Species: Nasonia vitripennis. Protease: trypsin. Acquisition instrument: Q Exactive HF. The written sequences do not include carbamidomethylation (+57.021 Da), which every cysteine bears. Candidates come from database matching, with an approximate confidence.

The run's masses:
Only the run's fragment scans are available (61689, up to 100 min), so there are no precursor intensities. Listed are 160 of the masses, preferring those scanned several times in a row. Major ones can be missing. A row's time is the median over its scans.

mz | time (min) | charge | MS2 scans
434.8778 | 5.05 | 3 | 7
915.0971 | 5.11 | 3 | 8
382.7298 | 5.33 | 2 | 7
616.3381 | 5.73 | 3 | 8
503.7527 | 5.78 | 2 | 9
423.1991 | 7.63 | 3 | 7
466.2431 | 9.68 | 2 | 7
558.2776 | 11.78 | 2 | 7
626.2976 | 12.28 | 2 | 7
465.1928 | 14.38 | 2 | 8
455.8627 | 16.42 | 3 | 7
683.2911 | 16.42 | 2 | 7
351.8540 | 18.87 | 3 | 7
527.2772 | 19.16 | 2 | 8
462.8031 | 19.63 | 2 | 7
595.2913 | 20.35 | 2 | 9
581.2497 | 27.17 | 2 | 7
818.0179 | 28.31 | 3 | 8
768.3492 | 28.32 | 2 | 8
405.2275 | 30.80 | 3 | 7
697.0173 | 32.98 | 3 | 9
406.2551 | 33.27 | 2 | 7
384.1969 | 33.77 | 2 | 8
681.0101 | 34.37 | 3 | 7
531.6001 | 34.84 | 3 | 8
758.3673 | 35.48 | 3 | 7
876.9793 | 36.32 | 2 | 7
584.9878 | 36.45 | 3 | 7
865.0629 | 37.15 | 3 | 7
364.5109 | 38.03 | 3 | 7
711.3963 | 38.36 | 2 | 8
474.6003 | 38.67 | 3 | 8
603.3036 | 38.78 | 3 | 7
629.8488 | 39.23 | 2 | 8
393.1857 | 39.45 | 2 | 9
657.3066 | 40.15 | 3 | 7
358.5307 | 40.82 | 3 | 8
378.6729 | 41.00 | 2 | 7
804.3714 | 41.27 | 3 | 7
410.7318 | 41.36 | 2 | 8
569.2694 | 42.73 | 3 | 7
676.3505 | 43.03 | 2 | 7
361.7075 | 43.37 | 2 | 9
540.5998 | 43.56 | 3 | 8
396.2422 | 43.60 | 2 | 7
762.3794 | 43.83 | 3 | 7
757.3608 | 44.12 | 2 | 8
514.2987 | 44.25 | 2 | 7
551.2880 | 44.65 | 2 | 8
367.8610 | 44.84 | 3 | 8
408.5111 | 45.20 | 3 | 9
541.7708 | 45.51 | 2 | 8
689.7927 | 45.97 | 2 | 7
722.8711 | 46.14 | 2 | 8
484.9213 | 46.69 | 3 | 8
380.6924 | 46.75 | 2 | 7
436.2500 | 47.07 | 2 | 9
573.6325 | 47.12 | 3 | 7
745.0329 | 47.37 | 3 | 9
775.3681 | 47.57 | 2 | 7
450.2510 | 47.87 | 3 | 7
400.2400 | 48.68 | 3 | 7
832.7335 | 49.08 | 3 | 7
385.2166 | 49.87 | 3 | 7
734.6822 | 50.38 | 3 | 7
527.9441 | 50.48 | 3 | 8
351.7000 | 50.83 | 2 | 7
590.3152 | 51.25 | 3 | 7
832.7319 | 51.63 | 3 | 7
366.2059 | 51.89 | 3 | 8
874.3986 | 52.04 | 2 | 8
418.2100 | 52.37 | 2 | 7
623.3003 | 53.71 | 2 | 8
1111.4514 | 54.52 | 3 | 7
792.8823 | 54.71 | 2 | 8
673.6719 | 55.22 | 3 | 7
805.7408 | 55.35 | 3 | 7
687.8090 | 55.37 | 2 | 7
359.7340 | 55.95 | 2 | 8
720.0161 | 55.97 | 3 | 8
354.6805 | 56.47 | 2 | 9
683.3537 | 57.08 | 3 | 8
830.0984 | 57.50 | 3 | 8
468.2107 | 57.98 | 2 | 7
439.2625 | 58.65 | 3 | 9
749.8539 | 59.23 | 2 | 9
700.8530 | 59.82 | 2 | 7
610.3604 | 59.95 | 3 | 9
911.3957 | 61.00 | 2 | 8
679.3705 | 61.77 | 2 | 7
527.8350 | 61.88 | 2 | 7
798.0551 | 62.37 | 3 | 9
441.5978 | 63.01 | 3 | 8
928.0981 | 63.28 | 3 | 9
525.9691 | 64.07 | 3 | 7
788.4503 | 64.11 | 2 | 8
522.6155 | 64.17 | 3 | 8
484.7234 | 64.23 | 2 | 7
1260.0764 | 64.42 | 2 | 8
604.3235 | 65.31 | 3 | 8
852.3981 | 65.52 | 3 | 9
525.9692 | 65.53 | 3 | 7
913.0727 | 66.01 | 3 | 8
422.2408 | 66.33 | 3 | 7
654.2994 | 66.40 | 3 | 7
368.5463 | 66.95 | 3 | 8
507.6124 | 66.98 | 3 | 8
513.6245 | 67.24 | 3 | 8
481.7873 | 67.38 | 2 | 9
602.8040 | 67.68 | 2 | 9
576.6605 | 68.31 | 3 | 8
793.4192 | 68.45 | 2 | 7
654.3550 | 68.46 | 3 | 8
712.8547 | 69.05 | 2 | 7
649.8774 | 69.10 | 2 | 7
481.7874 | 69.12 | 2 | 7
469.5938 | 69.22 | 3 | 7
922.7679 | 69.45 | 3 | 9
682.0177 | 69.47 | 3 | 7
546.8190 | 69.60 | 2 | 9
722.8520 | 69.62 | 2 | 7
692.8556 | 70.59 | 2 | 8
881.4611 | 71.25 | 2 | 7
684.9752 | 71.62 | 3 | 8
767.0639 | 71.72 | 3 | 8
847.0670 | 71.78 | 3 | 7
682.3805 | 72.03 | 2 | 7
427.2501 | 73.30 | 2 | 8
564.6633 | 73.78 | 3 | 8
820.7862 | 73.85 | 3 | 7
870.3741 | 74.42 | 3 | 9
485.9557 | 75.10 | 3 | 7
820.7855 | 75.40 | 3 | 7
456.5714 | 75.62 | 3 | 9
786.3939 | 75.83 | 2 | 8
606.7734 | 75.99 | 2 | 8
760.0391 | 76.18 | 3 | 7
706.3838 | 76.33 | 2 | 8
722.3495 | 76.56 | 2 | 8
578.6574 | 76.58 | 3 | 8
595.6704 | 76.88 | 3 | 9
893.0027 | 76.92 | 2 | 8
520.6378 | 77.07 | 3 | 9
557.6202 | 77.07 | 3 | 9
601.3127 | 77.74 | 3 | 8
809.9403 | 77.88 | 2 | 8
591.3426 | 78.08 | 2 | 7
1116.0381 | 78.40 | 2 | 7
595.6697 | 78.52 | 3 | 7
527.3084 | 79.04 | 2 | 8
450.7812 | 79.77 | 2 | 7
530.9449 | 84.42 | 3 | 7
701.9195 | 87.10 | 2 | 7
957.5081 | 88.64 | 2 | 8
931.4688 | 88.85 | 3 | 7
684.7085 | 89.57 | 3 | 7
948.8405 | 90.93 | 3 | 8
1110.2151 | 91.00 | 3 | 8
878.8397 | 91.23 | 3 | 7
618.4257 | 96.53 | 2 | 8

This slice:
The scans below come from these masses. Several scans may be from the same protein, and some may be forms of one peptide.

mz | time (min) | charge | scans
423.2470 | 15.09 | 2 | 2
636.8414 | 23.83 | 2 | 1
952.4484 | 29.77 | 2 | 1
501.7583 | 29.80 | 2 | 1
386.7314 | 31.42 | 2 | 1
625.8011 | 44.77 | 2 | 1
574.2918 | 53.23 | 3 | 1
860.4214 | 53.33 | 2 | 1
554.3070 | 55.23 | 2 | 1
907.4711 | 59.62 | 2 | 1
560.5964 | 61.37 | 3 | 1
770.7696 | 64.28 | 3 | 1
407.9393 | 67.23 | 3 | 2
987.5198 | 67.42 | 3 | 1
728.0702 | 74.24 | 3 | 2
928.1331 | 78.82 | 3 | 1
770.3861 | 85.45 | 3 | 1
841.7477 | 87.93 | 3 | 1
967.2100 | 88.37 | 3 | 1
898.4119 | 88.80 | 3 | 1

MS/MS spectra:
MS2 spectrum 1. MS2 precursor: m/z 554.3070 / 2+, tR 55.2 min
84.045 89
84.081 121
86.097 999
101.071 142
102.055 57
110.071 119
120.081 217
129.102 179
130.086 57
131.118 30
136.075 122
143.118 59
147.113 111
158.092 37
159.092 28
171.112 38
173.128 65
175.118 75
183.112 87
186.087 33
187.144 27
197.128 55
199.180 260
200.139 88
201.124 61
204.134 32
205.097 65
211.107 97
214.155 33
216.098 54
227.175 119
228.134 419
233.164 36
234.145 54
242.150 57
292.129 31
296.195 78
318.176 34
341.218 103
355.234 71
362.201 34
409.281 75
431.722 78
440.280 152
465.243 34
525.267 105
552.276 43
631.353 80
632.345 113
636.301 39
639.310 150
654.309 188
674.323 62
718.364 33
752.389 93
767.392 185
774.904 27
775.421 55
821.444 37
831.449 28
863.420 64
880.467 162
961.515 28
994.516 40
ID: LNLLEYQSK (firm)
Protein: Succinate--CoA ligase [GDP-forming] subunit beta, mitochondrial (100123453, A0A7M7QLG8)
Fragment annotation: 147.11 [y1]; 234.15 [y2]; 362.20 [y3]; 525.27 [y4]; 654.31 [y5]; 767.39 [y6]; 994.52 [y8]; 228.13 [b2]; 341.22 [b3]; 129.10 [y1-H2O]; 130.09 [y1-NH3]; 636.30 [y5-H2O]; 211.11 [b2-NH3]; 200.14 [a2]; 199.18 [internal LL-CO]; 216.10 [internal QS]; 227.18 [internal LL]; 292.13 [internal YQ]; 84.05 [imm E-H2O]; 84.08 [imm K-NH3]; 86.10 [imm L/I]; 101.07 [imm Q]; 102.06 [imm E]; 136.08 [imm Y]

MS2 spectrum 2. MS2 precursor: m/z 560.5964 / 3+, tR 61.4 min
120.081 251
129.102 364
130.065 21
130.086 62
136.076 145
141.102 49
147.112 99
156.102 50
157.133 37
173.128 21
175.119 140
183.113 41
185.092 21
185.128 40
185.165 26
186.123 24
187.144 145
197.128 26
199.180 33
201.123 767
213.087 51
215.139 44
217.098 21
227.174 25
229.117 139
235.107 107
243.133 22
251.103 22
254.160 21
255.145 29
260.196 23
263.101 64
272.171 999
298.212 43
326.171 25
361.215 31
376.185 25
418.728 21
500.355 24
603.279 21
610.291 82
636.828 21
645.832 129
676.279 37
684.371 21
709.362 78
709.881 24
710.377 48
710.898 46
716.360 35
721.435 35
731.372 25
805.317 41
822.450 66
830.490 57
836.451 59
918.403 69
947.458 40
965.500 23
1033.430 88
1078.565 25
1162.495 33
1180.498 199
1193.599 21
ID: DIFDLEDTSEKDPR (good)
Protein: Succinate--CoA ligase [GDP-forming] subunit beta, mitochondrial (100123453, A0A7M7QLG8)
Fragment annotation: 175.12 [y1]; 272.17 [y2]; 731.37 [y6]; 229.12 [b2]; 376.19 [b3]; 254.16 [y2-H2O]; 255.15 [y2-NH3]; 201.12 [a2]; 185.09 [internal DP-CO]; 213.09 [internal DP]; 215.14 [internal LE-CO]; 235.11 [internal FD-CO]; 243.13 [internal LE]; 263.10 [internal FD]; 120.08 [imm F]

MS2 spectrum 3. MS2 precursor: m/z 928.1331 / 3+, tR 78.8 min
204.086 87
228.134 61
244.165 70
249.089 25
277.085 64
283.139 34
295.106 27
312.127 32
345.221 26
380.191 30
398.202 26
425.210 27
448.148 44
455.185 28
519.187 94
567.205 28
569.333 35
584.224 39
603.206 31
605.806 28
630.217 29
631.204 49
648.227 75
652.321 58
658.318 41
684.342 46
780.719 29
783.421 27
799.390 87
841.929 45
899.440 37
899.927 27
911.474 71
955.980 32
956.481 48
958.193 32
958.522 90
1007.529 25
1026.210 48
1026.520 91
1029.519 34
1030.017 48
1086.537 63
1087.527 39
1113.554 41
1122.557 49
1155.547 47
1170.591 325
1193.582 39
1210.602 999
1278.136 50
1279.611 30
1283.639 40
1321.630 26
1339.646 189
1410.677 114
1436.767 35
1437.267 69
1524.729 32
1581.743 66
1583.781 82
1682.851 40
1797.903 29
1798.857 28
ID: LNGGTPANFLDVGGSVKEDQVYQAFR (firm)
Protein: Succinate--CoA ligase [GDP-forming] subunit beta, mitochondrial (100123453, A0A7M7QLG8)
Fragment annotation: 684.34 [y5]; 783.42 [y6]; 911.47 [y7]; 1026.52 [y8]; 1155.55 [y9]; 1283.64 [y10]; 1583.78 [y14]; 1682.85 [y15]; 841.93 [y15^2]; 1797.90 [y16]; 899.44 [y16^2]; 955.98 [y17^2]; 1029.52 [y18^2]; 1086.54 [y19^2]; 1170.59 [y21^2]; 1278.14 [y24^2]; 228.13 [b2]; 1113.55 [y20-NH3^2]; 425.21 [b5-H2O]; 1122.56 [b22-H2O^2]; 283.14 [internal PAN]; 658.32 [internal PANFLD]; 956.48 [y17^2 iso1]; 1030.02 [y18^2 iso1]

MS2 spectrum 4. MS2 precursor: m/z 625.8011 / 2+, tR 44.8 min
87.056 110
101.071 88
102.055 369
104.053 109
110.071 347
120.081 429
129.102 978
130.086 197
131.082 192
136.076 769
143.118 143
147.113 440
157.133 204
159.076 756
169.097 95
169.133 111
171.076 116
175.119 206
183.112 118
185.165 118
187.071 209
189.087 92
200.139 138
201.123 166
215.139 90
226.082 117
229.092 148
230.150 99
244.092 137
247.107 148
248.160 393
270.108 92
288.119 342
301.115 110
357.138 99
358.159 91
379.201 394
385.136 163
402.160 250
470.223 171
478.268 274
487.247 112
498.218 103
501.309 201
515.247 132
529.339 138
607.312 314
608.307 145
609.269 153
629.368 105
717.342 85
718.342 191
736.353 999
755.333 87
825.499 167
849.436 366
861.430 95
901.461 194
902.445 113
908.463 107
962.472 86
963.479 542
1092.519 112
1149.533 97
ID: TGENIEEVMTK (firm)
Protein: Uncharacterized protein (100119722, A0A7M7G8H0)
Fragment annotation: 147.11 [y1]; 248.16 [y2]; 379.20 [y3]; 478.27 [y4]; 607.31 [y5]; 736.35 [y6]; 849.44 [y7]; 963.48 [y8]; 1092.52 [y9]; 1149.53 [y10]; 159.08 [b2]; 288.12 [b3]; 402.16 [b4]; 515.25 [b5]; 129.10 [y1-H2O]; 130.09 [y1-NH3]; 230.15 [y2-H2O]; 718.34 [y6-H2O]; 270.11 [b3-H2O]; 385.14 [b4-NH3]; 498.22 [b5-NH3]; 131.08 [a2]; 487.25 [a5]; 187.07 [internal GE]; 226.08 [internal EN-H2O]; 244.09 [internal EN]; 301.12 [internal GEN]; 358.16 [internal EEV]; 87.06 [imm N]; 102.06 [imm E]; 104.05 [imm M]

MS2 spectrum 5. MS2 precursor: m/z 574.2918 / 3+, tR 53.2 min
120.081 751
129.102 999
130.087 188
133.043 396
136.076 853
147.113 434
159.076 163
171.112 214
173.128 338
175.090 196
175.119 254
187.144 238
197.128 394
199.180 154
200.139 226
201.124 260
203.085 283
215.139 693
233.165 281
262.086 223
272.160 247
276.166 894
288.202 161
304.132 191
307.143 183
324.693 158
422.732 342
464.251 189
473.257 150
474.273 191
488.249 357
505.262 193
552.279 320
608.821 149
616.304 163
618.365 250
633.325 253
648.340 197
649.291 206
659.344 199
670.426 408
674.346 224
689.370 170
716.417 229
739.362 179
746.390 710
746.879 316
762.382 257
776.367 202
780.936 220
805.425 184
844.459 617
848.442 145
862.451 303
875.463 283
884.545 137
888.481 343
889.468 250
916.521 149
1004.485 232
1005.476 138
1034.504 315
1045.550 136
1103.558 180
ID: EICTIVDLCKPDTR selected as M+1 (good)
Protein: Uncharacterized protein (100119722, A0A7M7G8H0)
Fragment annotation: 175.12 [y1]; 276.17 [y2]; 488.25 [y4]; 776.37 [y6]; 1004.49 [y8]; 1103.56 [y9]; 552.28 [y9^2]; 608.82 [y10^2]; 659.34 [y11^2]; 739.36 [y12^2]; 215.14 [a2]; 133.04 [imm C(cam)]

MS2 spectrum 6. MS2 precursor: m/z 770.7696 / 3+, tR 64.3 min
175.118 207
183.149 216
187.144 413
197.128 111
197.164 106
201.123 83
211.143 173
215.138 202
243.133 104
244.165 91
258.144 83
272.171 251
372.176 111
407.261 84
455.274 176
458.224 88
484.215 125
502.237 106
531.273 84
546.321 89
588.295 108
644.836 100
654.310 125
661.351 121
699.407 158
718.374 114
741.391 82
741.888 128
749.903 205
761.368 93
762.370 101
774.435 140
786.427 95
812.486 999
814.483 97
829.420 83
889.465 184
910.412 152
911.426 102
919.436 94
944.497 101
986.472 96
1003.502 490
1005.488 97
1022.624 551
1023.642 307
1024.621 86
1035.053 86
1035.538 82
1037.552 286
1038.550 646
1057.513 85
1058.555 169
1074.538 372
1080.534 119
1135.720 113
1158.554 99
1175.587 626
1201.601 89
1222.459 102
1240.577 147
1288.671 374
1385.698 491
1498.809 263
ID: KIIAESGLPILTANDLDEAAKK (firm)
Protein: Succinate--CoA ligase [GDP-forming] subunit beta, mitochondrial (100123453, A0A7M7QLG8)
Fragment annotation: 546.32 [y5]; 661.35 [y6]; 774.44 [y7]; 889.47 [y8]; 1003.50 [y9]; 1074.54 [y10]; 1175.59 [y11]; 588.30 [y11^2]; 1288.67 [y12]; 644.84 [y12^2]; 1498.81 [y14]; 749.90 [y14^2]; 1035.05 [y20^2]; 699.41 [b7]; 812.49 [b8]; 455.27 [b9^2]; 1022.62 [b10]; 1135.72 [b11]; 986.47 [y9-NH3]; 1057.51 [y10-NH3]; 1158.55 [y11-NH3]; 741.39 [y14-NH3^2]; 183.15 [internal LP-CO]; 187.14 [internal LT-CO]; 197.13 [internal LT-H2O]; 211.14 [internal LP]; 215.14 [internal LT]; 258.14 [internal SGL]; 741.89 [y14-NH3^2 iso1]

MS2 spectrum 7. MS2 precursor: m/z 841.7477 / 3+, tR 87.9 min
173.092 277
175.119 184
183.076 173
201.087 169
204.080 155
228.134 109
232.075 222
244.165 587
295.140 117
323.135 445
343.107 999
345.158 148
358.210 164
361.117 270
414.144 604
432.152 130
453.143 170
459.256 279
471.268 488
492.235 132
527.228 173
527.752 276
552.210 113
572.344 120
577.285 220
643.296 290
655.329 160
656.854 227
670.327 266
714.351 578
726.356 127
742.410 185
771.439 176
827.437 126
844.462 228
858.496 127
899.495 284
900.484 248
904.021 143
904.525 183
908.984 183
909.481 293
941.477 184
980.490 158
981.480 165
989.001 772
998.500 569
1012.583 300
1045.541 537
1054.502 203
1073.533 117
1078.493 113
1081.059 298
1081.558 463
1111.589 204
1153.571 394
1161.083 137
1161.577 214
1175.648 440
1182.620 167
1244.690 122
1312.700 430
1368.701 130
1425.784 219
ID: EACALCEYVLHYLQQAITNPK selected as M+2 (firm)
Protein: Uncharacterized protein (100119722, A0A7M7G8H0)
Fragment annotation: 244.17 [y2]; 358.21 [y3]; 459.26 [y4]; 572.34 [y5]; 771.44 [y7]; 899.50 [y8]; 1012.58 [y9]; 1175.65 [y10]; 1312.70 [y11]; 656.85 [y11^2]; 1425.78 [y12]; 844.46 [y14^2]; 908.98 [y15^2]; 989.00 [y16^2]; 1045.54 [y17^2]; 1081.06 [y18^2]; 1161.08 [y19^2]; 201.09 [b2]; 361.12 [b3]; 432.15 [b4]; 980.49 [y16-NH3^2]; 183.08 [b2-H2O]; 343.11 [b3-H2O]; 414.14 [b4-H2O]; 527.23 [b5-H2O]; 173.09 [a2]; 204.08 [internal AC-CO]; 232.08 [internal AC]; 345.16 [internal CAL]; 453.14 [internal CEY]; 552.21 [internal CEYV]; 909.48 [y15^2 iso1]; 1081.56 [y18^2 iso1]; 1161.58 [y19^2 iso1]

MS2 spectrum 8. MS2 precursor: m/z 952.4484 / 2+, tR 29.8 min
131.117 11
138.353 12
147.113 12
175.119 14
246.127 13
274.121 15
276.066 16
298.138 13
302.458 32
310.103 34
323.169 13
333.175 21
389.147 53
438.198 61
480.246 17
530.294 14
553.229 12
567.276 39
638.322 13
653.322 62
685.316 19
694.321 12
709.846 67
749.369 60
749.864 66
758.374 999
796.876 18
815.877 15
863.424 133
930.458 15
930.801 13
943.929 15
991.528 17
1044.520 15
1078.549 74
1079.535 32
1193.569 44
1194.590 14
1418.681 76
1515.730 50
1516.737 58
ID: LCDPPQDSKPQASFGEK (firm)
Protein: Uncharacterized protein (100119722, A0A7M7G8H0)
Fragment annotation: 147.11 [y1]; 333.18 [y3]; 480.25 [y4]; 567.28 [y5]; 638.32 [y6]; 863.42 [y8]; 991.53 [y9]; 1078.55 [y10]; 1193.57 [y11]; 1418.68 [y13]; 709.85 [y13^2]; 1515.73 [y14]; 758.37 [y14^2]; 815.88 [y15^2]; 274.12 [b2]; 389.15 [b3]; 749.37 [y14-H2O^2]; 749.86 [y14-NH3^2]; 246.13 [a2]; 943.93 [prec-NH3^2]; 276.07 [internal CD]; 323.17 [internal PPQ]; 438.20 [internal DPPQ]; 653.32 [internal PPQDSK]; 1516.74 [y14 iso1]

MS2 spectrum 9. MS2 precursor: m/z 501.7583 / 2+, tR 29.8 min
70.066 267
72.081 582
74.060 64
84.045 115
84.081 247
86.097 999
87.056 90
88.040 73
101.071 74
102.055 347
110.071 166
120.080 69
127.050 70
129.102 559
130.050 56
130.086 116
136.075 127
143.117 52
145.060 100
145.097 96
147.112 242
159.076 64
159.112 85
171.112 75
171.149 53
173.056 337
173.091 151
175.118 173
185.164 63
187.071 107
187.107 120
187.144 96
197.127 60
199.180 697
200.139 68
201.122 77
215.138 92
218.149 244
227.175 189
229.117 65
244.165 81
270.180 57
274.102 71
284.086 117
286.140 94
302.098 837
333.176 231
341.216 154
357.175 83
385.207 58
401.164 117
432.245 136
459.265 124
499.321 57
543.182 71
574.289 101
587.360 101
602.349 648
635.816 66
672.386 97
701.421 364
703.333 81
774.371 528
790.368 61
ID: DGEVVAVDAK (firm)
Protein: Succinate--CoA ligase [GDP-forming] subunit beta, mitochondrial (100123453, A0A7M7QLG8)
Fragment annotation: 147.11 [y1]; 218.15 [y2]; 333.18 [y3]; 432.25 [y4]; 602.35 [y6]; 701.42 [y7]; 173.06 [b2]; 302.10 [b3]; 401.16 [b4]; 129.10 [y1-H2O]; 130.09 [y1-NH3]; 200.14 [y2-H2O]; 201.12 [y2-NH3]; 284.09 [b3-H2O]; 88.04 [a1]; 145.06 [a2]; 274.10 [a3]; 270.18 [internal VVA]; 286.14 [internal GEV]; 357.18 [internal AVDA]; 385.21 [internal GEVV]; 72.08 [imm V]; 84.05 [imm E-H2O]; 84.08 [imm K-NH3]; 102.06 [imm E]
Probably mixed in: LIAEDVQGR (2+, m/z 500.77): 175.12 [y1]; 227.18 [b2]; 459.27 [y4]; 574.29 [y5]; 703.33 [y6]; 774.37 [y7]

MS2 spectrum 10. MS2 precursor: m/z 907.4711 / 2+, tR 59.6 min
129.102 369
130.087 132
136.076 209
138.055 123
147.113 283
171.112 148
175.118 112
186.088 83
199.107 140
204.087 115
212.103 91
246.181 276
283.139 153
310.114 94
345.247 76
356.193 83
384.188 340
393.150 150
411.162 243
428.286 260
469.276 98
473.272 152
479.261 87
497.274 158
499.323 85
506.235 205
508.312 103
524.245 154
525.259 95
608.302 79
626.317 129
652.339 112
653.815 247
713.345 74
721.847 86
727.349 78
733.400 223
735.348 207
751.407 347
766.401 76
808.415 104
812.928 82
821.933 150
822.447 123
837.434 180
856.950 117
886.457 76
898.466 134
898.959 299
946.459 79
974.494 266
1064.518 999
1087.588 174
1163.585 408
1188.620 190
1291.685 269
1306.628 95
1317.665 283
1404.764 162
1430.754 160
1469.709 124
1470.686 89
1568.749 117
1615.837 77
ID: TPNALETLHAEEYVVK (firm)
Protein: Succinate--CoA ligase [GDP-forming] subunit beta, mitochondrial (100123453, A0A7M7QLG8)
Fragment annotation: 147.11 [y1]; 246.18 [y2]; 345.25 [y3]; 508.31 [y4]; 766.40 [y6]; 837.43 [y7]; 974.49 [y8]; 1087.59 [y9]; 1188.62 [y10]; 1317.67 [y11]; 1430.75 [y12]; 751.41 [y13^2]; 1615.84 [y14]; 808.42 [y14^2]; 856.95 [y15^2]; 199.11 [b2]; 384.19 [b4]; 497.27 [b5]; 626.32 [b6]; 727.35 [b7]; 1306.63 [b12]; 653.82 [b12^2]; 1469.71 [b13]; 735.35 [b13^2]; 1568.75 [b14]; 129.10 [y1-H2O]; 130.09 [y1-NH3]; 479.26 [b5-H2O]; 608.30 [b6-H2O]; 822.45 [b8-H2O]; 171.11 [a2]; 356.19 [a4]; 469.28 [a5]; 898.47 [prec-H2O^2]; 898.96 [prec-NH3^2]; 186.09 [internal NA]; 212.10 [internal PN]; 283.14 [internal PNA]; 136.08 [imm Y]

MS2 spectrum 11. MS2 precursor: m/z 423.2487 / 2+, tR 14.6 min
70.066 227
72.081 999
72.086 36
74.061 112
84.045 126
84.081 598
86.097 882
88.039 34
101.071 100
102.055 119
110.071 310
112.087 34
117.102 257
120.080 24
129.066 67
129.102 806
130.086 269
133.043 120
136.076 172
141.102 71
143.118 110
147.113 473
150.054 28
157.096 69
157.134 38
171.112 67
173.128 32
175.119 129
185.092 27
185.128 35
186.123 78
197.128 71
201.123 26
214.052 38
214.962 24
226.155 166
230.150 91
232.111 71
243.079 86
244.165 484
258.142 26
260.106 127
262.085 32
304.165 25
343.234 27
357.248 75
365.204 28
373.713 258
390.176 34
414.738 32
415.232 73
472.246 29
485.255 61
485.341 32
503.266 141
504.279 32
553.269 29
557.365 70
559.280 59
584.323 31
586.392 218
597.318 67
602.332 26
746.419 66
ID: VCTKLPK (firm)
Protein: Uncharacterized protein (100119722, A0A7M7G8H0)
Fragment annotation: 147.11 [y1]; 244.17 [y2]; 357.25 [y3]; 485.34 [y4]; 586.39 [y5]; 746.42 [y6]; 373.71 [y6^2]; 260.11 [b2]; 602.33 [b5]; 129.10 [y1-H2O]; 130.09 [y1-NH3]; 226.16 [y2-H2O]; 365.20 [y6-NH3^2]; 584.32 [b5-H2O]; 232.11 [a2]; 414.74 [prec-NH3^2]; 230.15 [internal TK]; 262.09 [internal CT]; 343.23 [internal TKL]; 503.27 [internal CTKL]; 70.07 [imm P]; 72.08 [imm V]; 74.06 [imm T]; 84.08 [imm K-NH3]; 86.10 [imm L/I]; 133.04 [imm C(cam)]

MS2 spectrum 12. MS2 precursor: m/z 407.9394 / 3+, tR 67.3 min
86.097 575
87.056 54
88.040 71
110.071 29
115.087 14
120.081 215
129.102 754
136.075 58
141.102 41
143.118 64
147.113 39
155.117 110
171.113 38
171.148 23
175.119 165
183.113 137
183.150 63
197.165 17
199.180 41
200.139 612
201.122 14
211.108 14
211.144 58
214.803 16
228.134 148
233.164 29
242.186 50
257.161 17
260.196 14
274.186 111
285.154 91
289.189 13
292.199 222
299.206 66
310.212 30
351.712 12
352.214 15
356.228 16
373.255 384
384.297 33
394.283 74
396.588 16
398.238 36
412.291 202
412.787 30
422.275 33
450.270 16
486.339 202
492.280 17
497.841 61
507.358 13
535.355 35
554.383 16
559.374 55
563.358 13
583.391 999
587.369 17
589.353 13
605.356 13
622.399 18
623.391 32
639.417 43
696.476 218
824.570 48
ID: NLGLKIPLVVR (firm)
Protein: Succinate--CoA ligase [GDP-forming] subunit beta, mitochondrial (100123453, A0A7M7QLG8)
Fragment annotation: 175.12 [y1]; 274.19 [y2]; 373.26 [y3]; 486.34 [y4]; 583.39 [y5]; 292.20 [y5^2]; 696.48 [y6]; 824.57 [y7]; 412.79 [y7^2]; 497.84 [y9^2]; 554.38 [y10^2]; 228.13 [b2]; 285.15 [b3]; 398.24 [b4]; 639.42 [b6]; 356.23 [y3-NH3]; 211.11 [b2-NH3]; 87.06 [a1]; 200.14 [a2]; 257.16 [a3]; 143.12 [internal LG-CO]; 171.11 [internal LG]; 183.15 [internal IP-CO]; 211.14 [internal IP]; 242.19 [internal LK]; 299.21 [internal GLK]; 310.21 [internal PLV]; 412.29 [internal LGLK]; 86.10 [imm L/I]

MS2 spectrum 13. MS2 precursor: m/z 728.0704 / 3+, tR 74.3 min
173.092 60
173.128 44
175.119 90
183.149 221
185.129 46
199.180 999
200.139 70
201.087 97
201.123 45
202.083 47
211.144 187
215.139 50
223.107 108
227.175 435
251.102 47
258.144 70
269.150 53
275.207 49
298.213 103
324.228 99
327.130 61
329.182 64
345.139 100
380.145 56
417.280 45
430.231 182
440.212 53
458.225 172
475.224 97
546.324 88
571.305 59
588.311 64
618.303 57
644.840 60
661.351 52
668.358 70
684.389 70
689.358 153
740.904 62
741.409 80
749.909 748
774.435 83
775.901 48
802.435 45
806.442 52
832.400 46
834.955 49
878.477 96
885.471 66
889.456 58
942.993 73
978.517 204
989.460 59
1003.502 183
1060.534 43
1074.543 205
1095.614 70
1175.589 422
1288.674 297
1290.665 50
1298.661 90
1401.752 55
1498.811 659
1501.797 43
Compared with scan 6, the neutral mass is about 128.10 Da lighter. The peaks in common include scan 6's y8, y9, y10, y11, y12, y12^2, y14 and y14^2. Moved by the same mass: scan 6's b7 to 571.31 (b6 here), b8 to 684.39 (b7 here).
ID: IIAESGLPILTANDLDEAAKK (firm)
Protein: Succinate--CoA ligase [GDP-forming] subunit beta, mitochondrial (100123453, A0A7M7QLG8)
Fragment annotation: 275.21 [y2]; 417.28 [y4]; 546.32 [y5]; 661.35 [y6]; 774.44 [y7]; 889.46 [y8]; 1003.50 [y9]; 1074.54 [y10]; 1175.59 [y11]; 1288.67 [y12]; 644.84 [y12^2]; 1401.75 [y13]; 1498.81 [y14]; 749.91 [y14^2]; 806.44 [y15^2]; 834.96 [y16^2]; 878.48 [y17^2]; 942.99 [y18^2]; 978.52 [y19^2]; 227.18 [b2]; 298.21 [b3]; 571.31 [b6]; 684.39 [b7]; 740.90 [y14-H2O^2]; 199.18 [a2]; 173.09 [internal TA]; 183.15 [internal LP-CO]; 185.13 [internal IA]; 200.14 [internal AK]; 201.09 [internal AE]; 211.14 [internal LP]; 215.14 [internal LT]; 258.14 [internal SGL]; 324.23 [internal LPI]; 345.14 [internal AESG]; 741.41 [y14-H2O^2 iso1]

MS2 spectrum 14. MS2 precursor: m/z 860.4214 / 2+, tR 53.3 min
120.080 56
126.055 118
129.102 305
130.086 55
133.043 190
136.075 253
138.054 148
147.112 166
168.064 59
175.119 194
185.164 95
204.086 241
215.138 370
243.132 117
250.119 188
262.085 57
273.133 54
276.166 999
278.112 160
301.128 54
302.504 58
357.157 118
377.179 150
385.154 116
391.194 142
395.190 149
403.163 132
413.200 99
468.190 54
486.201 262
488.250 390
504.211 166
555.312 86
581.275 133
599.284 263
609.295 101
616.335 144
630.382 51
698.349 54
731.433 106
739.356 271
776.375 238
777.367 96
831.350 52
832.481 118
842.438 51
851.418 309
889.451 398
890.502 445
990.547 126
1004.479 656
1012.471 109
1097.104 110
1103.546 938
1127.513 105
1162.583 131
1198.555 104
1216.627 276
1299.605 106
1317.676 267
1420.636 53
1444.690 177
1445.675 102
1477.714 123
ID: EICTIVDLCKPDTR (firm)
Protein: Uncharacterized protein (100119722, A0A7M7G8H0)
Fragment annotation: 175.12 [y1]; 276.17 [y2]; 391.19 [y3]; 488.25 [y4]; 616.34 [y5]; 776.38 [y6]; 889.45 [y7]; 1004.48 [y8]; 1103.55 [y9]; 1216.63 [y10]; 1317.68 [y11]; 1477.71 [y12]; 739.36 [y12^2]; 243.13 [b2]; 403.16 [b3]; 504.21 [b4]; 1444.69 [b12]; 385.15 [b3-H2O]; 486.20 [b4-H2O]; 599.28 [b5-H2O]; 698.35 [b6-H2O]; 215.14 [a2]; 851.42 [prec-H2O^2]; 262.09 [internal CT]; 133.04 [imm C(cam)]

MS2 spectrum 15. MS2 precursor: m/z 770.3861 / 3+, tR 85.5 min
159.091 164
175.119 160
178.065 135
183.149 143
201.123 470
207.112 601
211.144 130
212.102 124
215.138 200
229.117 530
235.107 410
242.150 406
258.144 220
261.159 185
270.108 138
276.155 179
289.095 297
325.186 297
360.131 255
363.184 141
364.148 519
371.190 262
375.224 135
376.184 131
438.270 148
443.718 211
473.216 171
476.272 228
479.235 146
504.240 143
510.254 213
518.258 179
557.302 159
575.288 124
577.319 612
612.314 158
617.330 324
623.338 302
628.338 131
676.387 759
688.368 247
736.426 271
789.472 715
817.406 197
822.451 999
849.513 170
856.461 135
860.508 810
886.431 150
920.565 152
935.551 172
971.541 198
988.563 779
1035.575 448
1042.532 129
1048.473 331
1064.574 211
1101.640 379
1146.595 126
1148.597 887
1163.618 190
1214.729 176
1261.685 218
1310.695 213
ID: IQEFVAECAICQAIVTTVEK (firm)
Protein: Uncharacterized protein (100119722, A0A7M7G8H0)
Fragment annotation: 276.16 [y2]; 375.22 [y3]; 476.27 [y4]; 577.32 [y5]; 676.39 [y6]; 789.47 [y7]; 860.51 [y8]; 988.56 [y9]; 1148.60 [y10]; 1261.69 [y11]; 242.15 [b2]; 371.19 [b3]; 518.26 [b4]; 617.33 [b5]; 688.37 [b6]; 817.41 [b7]; 1048.47 [b9]; 258.14 [y2-H2O]; 971.54 [y9-NH3]; 201.12 [internal VT]; 289.10 [internal CQ]; 360.13 [internal CQA]; 473.22 [internal AICQ]
Probably mixed in: VEFQDALILFSEK (2+, m/z 769.91): 229.12 [b2]; 363.18 [y3]; 376.18 [b3]; 510.25 [y4]; 623.34 [y5]; 736.43 [y6]; 849.51 [y7]; 1035.58 [y9]; 1310.70 [y11]

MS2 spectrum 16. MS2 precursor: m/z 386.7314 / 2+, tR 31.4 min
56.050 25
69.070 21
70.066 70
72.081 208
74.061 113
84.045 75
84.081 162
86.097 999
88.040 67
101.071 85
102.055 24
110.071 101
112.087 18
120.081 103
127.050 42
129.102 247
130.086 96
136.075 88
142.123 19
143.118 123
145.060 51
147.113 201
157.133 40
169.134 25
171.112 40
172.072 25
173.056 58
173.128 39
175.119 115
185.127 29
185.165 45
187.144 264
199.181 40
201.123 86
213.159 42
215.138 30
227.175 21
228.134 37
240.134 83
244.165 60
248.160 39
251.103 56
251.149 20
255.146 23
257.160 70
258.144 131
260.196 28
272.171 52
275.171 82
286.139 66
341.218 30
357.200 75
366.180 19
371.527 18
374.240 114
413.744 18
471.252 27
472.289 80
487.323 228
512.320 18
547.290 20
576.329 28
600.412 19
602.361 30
ID: DGILVQK (firm)
Protein: Succinate--CoA ligase [GDP-forming] subunit beta, mitochondrial (100123453, A0A7M7QLG8)
Fragment annotation: 147.11 [y1]; 275.17 [y2]; 374.24 [y3]; 487.32 [y4]; 244.17 [y4^2]; 600.41 [y5]; 173.06 [b2]; 286.14 [b3]; 129.10 [y1-H2O]; 130.09 [y1-NH3]; 257.16 [y2-H2O]; 88.04 [a1]; 145.06 [a2]; 258.14 [a3]; 143.12 [internal GI-CO]; 171.11 [internal GI]; 185.17 [internal LV-CO]; 199.18 [internal IL-CO]; 213.16 [internal LV]; 227.18 [internal IL]; 228.13 [internal VQ]; 341.22 [internal LVQ]; 72.08 [imm V]; 84.05 [imm Q-NH3]; 84.08 [imm K-NH3]; 86.10 [imm L/I]; 101.07 [imm Q]

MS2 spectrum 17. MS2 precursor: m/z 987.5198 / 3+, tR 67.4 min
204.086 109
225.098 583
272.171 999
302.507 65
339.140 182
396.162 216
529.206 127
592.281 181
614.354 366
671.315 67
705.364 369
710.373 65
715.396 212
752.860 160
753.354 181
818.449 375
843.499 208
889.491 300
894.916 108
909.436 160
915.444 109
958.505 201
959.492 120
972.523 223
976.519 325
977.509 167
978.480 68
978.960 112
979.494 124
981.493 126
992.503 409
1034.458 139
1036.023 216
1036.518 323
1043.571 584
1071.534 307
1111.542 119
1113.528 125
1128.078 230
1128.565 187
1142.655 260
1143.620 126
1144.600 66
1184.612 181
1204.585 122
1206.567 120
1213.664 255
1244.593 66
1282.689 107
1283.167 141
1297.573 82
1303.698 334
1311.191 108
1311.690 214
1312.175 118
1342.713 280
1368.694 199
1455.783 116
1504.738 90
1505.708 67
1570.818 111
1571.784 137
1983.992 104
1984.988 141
ID: SHNGPVLIASPAGGMDIEAVAEKTPEQIK selected as M+1 (firm)
Protein: Succinate--CoA ligase [GDP-forming] subunit beta, mitochondrial (100123453, A0A7M7QLG8)
Fragment annotation: 614.35 [y5]; 715.40 [y6]; 843.50 [y7]; 972.52 [y8]; 1043.57 [y9]; 1142.66 [y10]; 1213.66 [y11]; 1342.71 [y12]; 1455.78 [y13]; 1570.82 [y14]; 1983.99 [y19]; 992.50 [y19^2]; 1036.02 [y20^2]; 1071.53 [y21^2]; 1128.08 [y22^2]; 1184.61 [y23^2]; 1282.69 [y25^2]; 1311.19 [y26^2]; 225.10 [b2]; 339.14 [b3]; 396.16 [b4]; 592.28 [b6]; 705.36 [b7]; 818.45 [b8]; 889.49 [b9]; 976.52 [b10]; 1144.60 [b12]; 1504.74 [b16]; 752.86 [b16^2]; 909.44 [b19^2]; 958.51 [b10-H2O]; 959.49 [b10-NH3]; 981.49 [prec-NH3^3]; 529.21 [internal PAGGMD]; 1036.52 [y20^2 iso1]; 1311.69 [y26^2 iso1]; 1984.99 [y19 iso1]

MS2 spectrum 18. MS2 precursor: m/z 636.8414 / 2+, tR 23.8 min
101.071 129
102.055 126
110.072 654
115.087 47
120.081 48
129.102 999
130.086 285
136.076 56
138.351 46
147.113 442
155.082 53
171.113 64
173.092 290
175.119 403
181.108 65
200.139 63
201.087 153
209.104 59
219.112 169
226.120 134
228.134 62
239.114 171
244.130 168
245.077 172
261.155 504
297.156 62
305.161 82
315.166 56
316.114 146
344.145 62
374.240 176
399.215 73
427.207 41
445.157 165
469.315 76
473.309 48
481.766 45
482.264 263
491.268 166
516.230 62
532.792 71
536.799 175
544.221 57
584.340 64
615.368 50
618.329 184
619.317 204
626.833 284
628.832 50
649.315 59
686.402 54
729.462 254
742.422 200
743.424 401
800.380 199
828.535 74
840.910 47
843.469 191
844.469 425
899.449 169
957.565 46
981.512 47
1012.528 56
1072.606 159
ID: AEDEVKQVINK (firm)
Protein: Uncharacterized protein (100119722, A0A7M7G8H0)
Fragment annotation: 147.11 [y1]; 261.16 [y2]; 374.24 [y3]; 473.31 [y4]; 729.46 [y6]; 828.54 [y7]; 957.57 [y8]; 1072.61 [y9]; 536.80 [y9^2]; 201.09 [b2]; 316.11 [b3]; 445.16 [b4]; 544.22 [b5]; 800.38 [b7]; 899.45 [b8]; 1012.53 [b9]; 129.10 [y1-H2O]; 130.09 [y1-NH3]; 244.13 [y2-NH3]; 584.34 [y5-NH3]; 173.09 [a2]; 516.23 [a5]; 344.15 [internal DEV]; 469.32 [internal KQVI]; 101.07 [imm Q]; 102.06 [imm E]

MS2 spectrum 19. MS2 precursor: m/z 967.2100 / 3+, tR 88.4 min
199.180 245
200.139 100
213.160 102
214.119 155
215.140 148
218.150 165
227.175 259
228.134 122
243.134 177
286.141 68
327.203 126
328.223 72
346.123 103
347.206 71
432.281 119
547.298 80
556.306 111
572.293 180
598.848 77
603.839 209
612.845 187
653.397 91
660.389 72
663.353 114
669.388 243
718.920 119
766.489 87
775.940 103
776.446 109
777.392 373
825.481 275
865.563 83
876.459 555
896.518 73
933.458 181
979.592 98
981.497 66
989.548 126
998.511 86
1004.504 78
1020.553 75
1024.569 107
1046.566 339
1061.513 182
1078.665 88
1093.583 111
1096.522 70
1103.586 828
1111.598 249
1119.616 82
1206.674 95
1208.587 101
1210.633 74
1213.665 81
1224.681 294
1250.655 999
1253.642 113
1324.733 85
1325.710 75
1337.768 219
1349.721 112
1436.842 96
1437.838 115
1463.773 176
ID: ILTEDPKVQSILVNVFGGIVNCATIAK (good)
Protein: Succinate--CoA ligase [GDP-forming] subunit beta, mitochondrial (100123453, A0A7M7QLG8)
Fragment annotation: 218.15 [y2]; 432.28 [y4]; 663.35 [y6]; 777.39 [y7]; 876.46 [y8]; 989.55 [y9]; 1046.57 [y10]; 1103.59 [y11]; 1250.66 [y12]; 1349.72 [y13]; 1463.77 [y14]; 227.18 [b2]; 328.22 [b3]; 572.29 [b5]; 1024.57 [b9]; 1111.60 [b10]; 556.31 [b10^2]; 1224.68 [b11]; 612.85 [b11^2]; 1337.77 [b12]; 669.39 [b12^2]; 1436.84 [b13]; 718.92 [b13^2]; 775.94 [b14^2]; 825.48 [b15^2]; 200.14 [y2-H2O]; 1213.67 [y23-NH3^2]; 1093.58 [b10-H2O]; 547.30 [b10-H2O^2]; 1206.67 [b11-H2O]; 603.84 [b11-H2O^2]; 199.18 [a2]; 213.16 [internal LV]; 214.12 [internal VN]; 215.14 [internal LT]; 228.13 [internal VQ]; 327.20 [internal LVN]; 346.12 [internal TED]; 653.40 [internal PKVQSI]; 776.45 [b14^2 iso1]; 1437.84 [b13 iso1]

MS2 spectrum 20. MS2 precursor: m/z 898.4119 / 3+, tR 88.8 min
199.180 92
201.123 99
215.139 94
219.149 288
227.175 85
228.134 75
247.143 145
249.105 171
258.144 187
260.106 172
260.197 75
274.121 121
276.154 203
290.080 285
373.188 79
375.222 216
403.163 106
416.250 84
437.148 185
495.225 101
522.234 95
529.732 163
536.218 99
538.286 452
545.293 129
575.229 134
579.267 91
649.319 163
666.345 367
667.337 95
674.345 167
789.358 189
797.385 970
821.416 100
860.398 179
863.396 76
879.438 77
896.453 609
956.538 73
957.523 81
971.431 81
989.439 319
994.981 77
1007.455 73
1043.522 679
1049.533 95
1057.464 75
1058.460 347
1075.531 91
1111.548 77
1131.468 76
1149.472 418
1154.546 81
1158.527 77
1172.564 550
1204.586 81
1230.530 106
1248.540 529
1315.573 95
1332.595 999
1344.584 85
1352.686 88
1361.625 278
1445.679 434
ID: STKVEEDAECVICEFVMQYVEK (firm)
Protein: Uncharacterized protein (100119722, A0A7M7G8H0)
Fragment annotation: 276.15 [y2]; 375.22 [y3]; 538.29 [y4]; 666.35 [y5]; 797.39 [y6]; 896.45 [y7]; 1043.52 [y8]; 1172.56 [y9]; 1332.60 [y10]; 1445.68 [y11]; 416.25 [b4]; 545.29 [b5]; 789.36 [b7]; 860.40 [b8]; 989.44 [b9]; 495.23 [b9^2]; 1149.47 [b10]; 1248.54 [b11]; 1361.63 [b12]; 258.14 [y2-H2O]; 649.32 [y5-NH3]; 1154.55 [y9-H2O]; 1315.57 [y10-NH3]; 971.43 [b9-H2O]; 1131.47 [b10-H2O]; 1230.53 [b11-H2O]; 219.15 [internal FV-CO]; 247.14 [internal FV]; 260.11 [internal CV]; 274.12 [internal IC]; 290.08 [internal EC]; 373.19 [internal CVI]; 403.16 [internal ICE]; 437.15 [internal CEF]; 522.23 [internal VMQY]; 536.22 [internal CEFV]

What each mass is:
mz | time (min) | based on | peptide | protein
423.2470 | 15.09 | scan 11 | VCTKLPK | Uncharacterized protein (A0A7M7G8H0)
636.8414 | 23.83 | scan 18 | AEDEVKQVINK | Uncharacterized protein (A0A7M7G8H0)
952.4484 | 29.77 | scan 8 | LCDPPQDSKPQASFGEK | Uncharacterized protein (A0A7M7G8H0)
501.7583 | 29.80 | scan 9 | DGEVVAVDAK | Succinate--CoA ligase [GDP-forming] subunit beta, mitochondrial (A0A7M7QLG8)
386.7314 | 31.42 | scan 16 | DGILVQK | Succinate--CoA ligase [GDP-forming] subunit beta, mitochondrial (A0A7M7QLG8)
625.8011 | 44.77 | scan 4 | TGENIEEVMTK | Uncharacterized protein (A0A7M7G8H0)
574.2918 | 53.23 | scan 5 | EICTIVDLCKPDTR selected as M+1 | Uncharacterized protein (A0A7M7G8H0)
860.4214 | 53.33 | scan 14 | EICTIVDLCKPDTR | Uncharacterized protein (A0A7M7G8H0)
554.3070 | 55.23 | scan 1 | LNLLEYQSK | Succinate--CoA ligase [GDP-forming] subunit beta, mitochondrial (A0A7M7QLG8)
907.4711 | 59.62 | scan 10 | TPNALETLHAEEYVVK | Succinate--CoA ligase [GDP-forming] subunit beta, mitochondrial (A0A7M7QLG8)
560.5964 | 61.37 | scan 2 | DIFDLEDTSEKDPR | Succinate--CoA ligase [GDP-forming] subunit beta, mitochondrial (A0A7M7QLG8)
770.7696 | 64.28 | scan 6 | KIIAESGLPILTANDLDEAAKK | Succinate--CoA ligase [GDP-forming] subunit beta, mitochondrial (A0A7M7QLG8)
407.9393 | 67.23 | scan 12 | NLGLKIPLVVR | Succinate--CoA ligase [GDP-forming] subunit beta, mitochondrial (A0A7M7QLG8)
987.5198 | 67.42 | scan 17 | SHNGPVLIASPAGGMDIEAVAEKTPEQIK selected as M+1 | Succinate--CoA ligase [GDP-forming] subunit beta, mitochondrial (A0A7M7QLG8)
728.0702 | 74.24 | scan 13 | IIAESGLPILTANDLDEAAKK | Succinate--CoA ligase [GDP-forming] subunit beta, mitochondrial (A0A7M7QLG8)
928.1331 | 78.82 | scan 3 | LNGGTPANFLDVGGSVKEDQVYQAFR | Succinate--CoA ligase [GDP-forming] subunit beta, mitochondrial (A0A7M7QLG8)
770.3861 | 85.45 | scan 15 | IQEFVAECAICQAIVTTVEK | Uncharacterized protein (A0A7M7G8H0)
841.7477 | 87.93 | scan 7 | EACALCEYVLHYLQQAITNPK selected as M+2 | Uncharacterized protein (A0A7M7G8H0)
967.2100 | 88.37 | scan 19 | ILTEDPKVQSILVNVFGGIVNCATIAK | Succinate--CoA ligase [GDP-forming] subunit beta, mitochondrial (A0A7M7QLG8)
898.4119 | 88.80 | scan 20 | STKVEEDAECVICEFVMQYVEK | Uncharacterized protein (A0A7M7G8H0)

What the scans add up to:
- Scans 1, 2, 3, 6, 9, 10, 12, 13, 16, 17 and 19: 11 peptides of Succinate--CoA ligase [GDP-forming] subunit beta, mitochondrial (100123453, A0A7M7QLG8). These scans cover residues 31-39, 61-76, 126-132, 154-182, 244-253, 266-279, 316-368, 376-386 and 397-418 of its 441 residues.
- Scans 4, 5, 7, 8, 11, 14, 15, 18 and 20: 8 peptides of Uncharacterized protein (100119722, A0A7M7G8H0). These scans cover residues 604-620, 633-671, 849-870, 923-956 and 963-973 of its 1113 residues.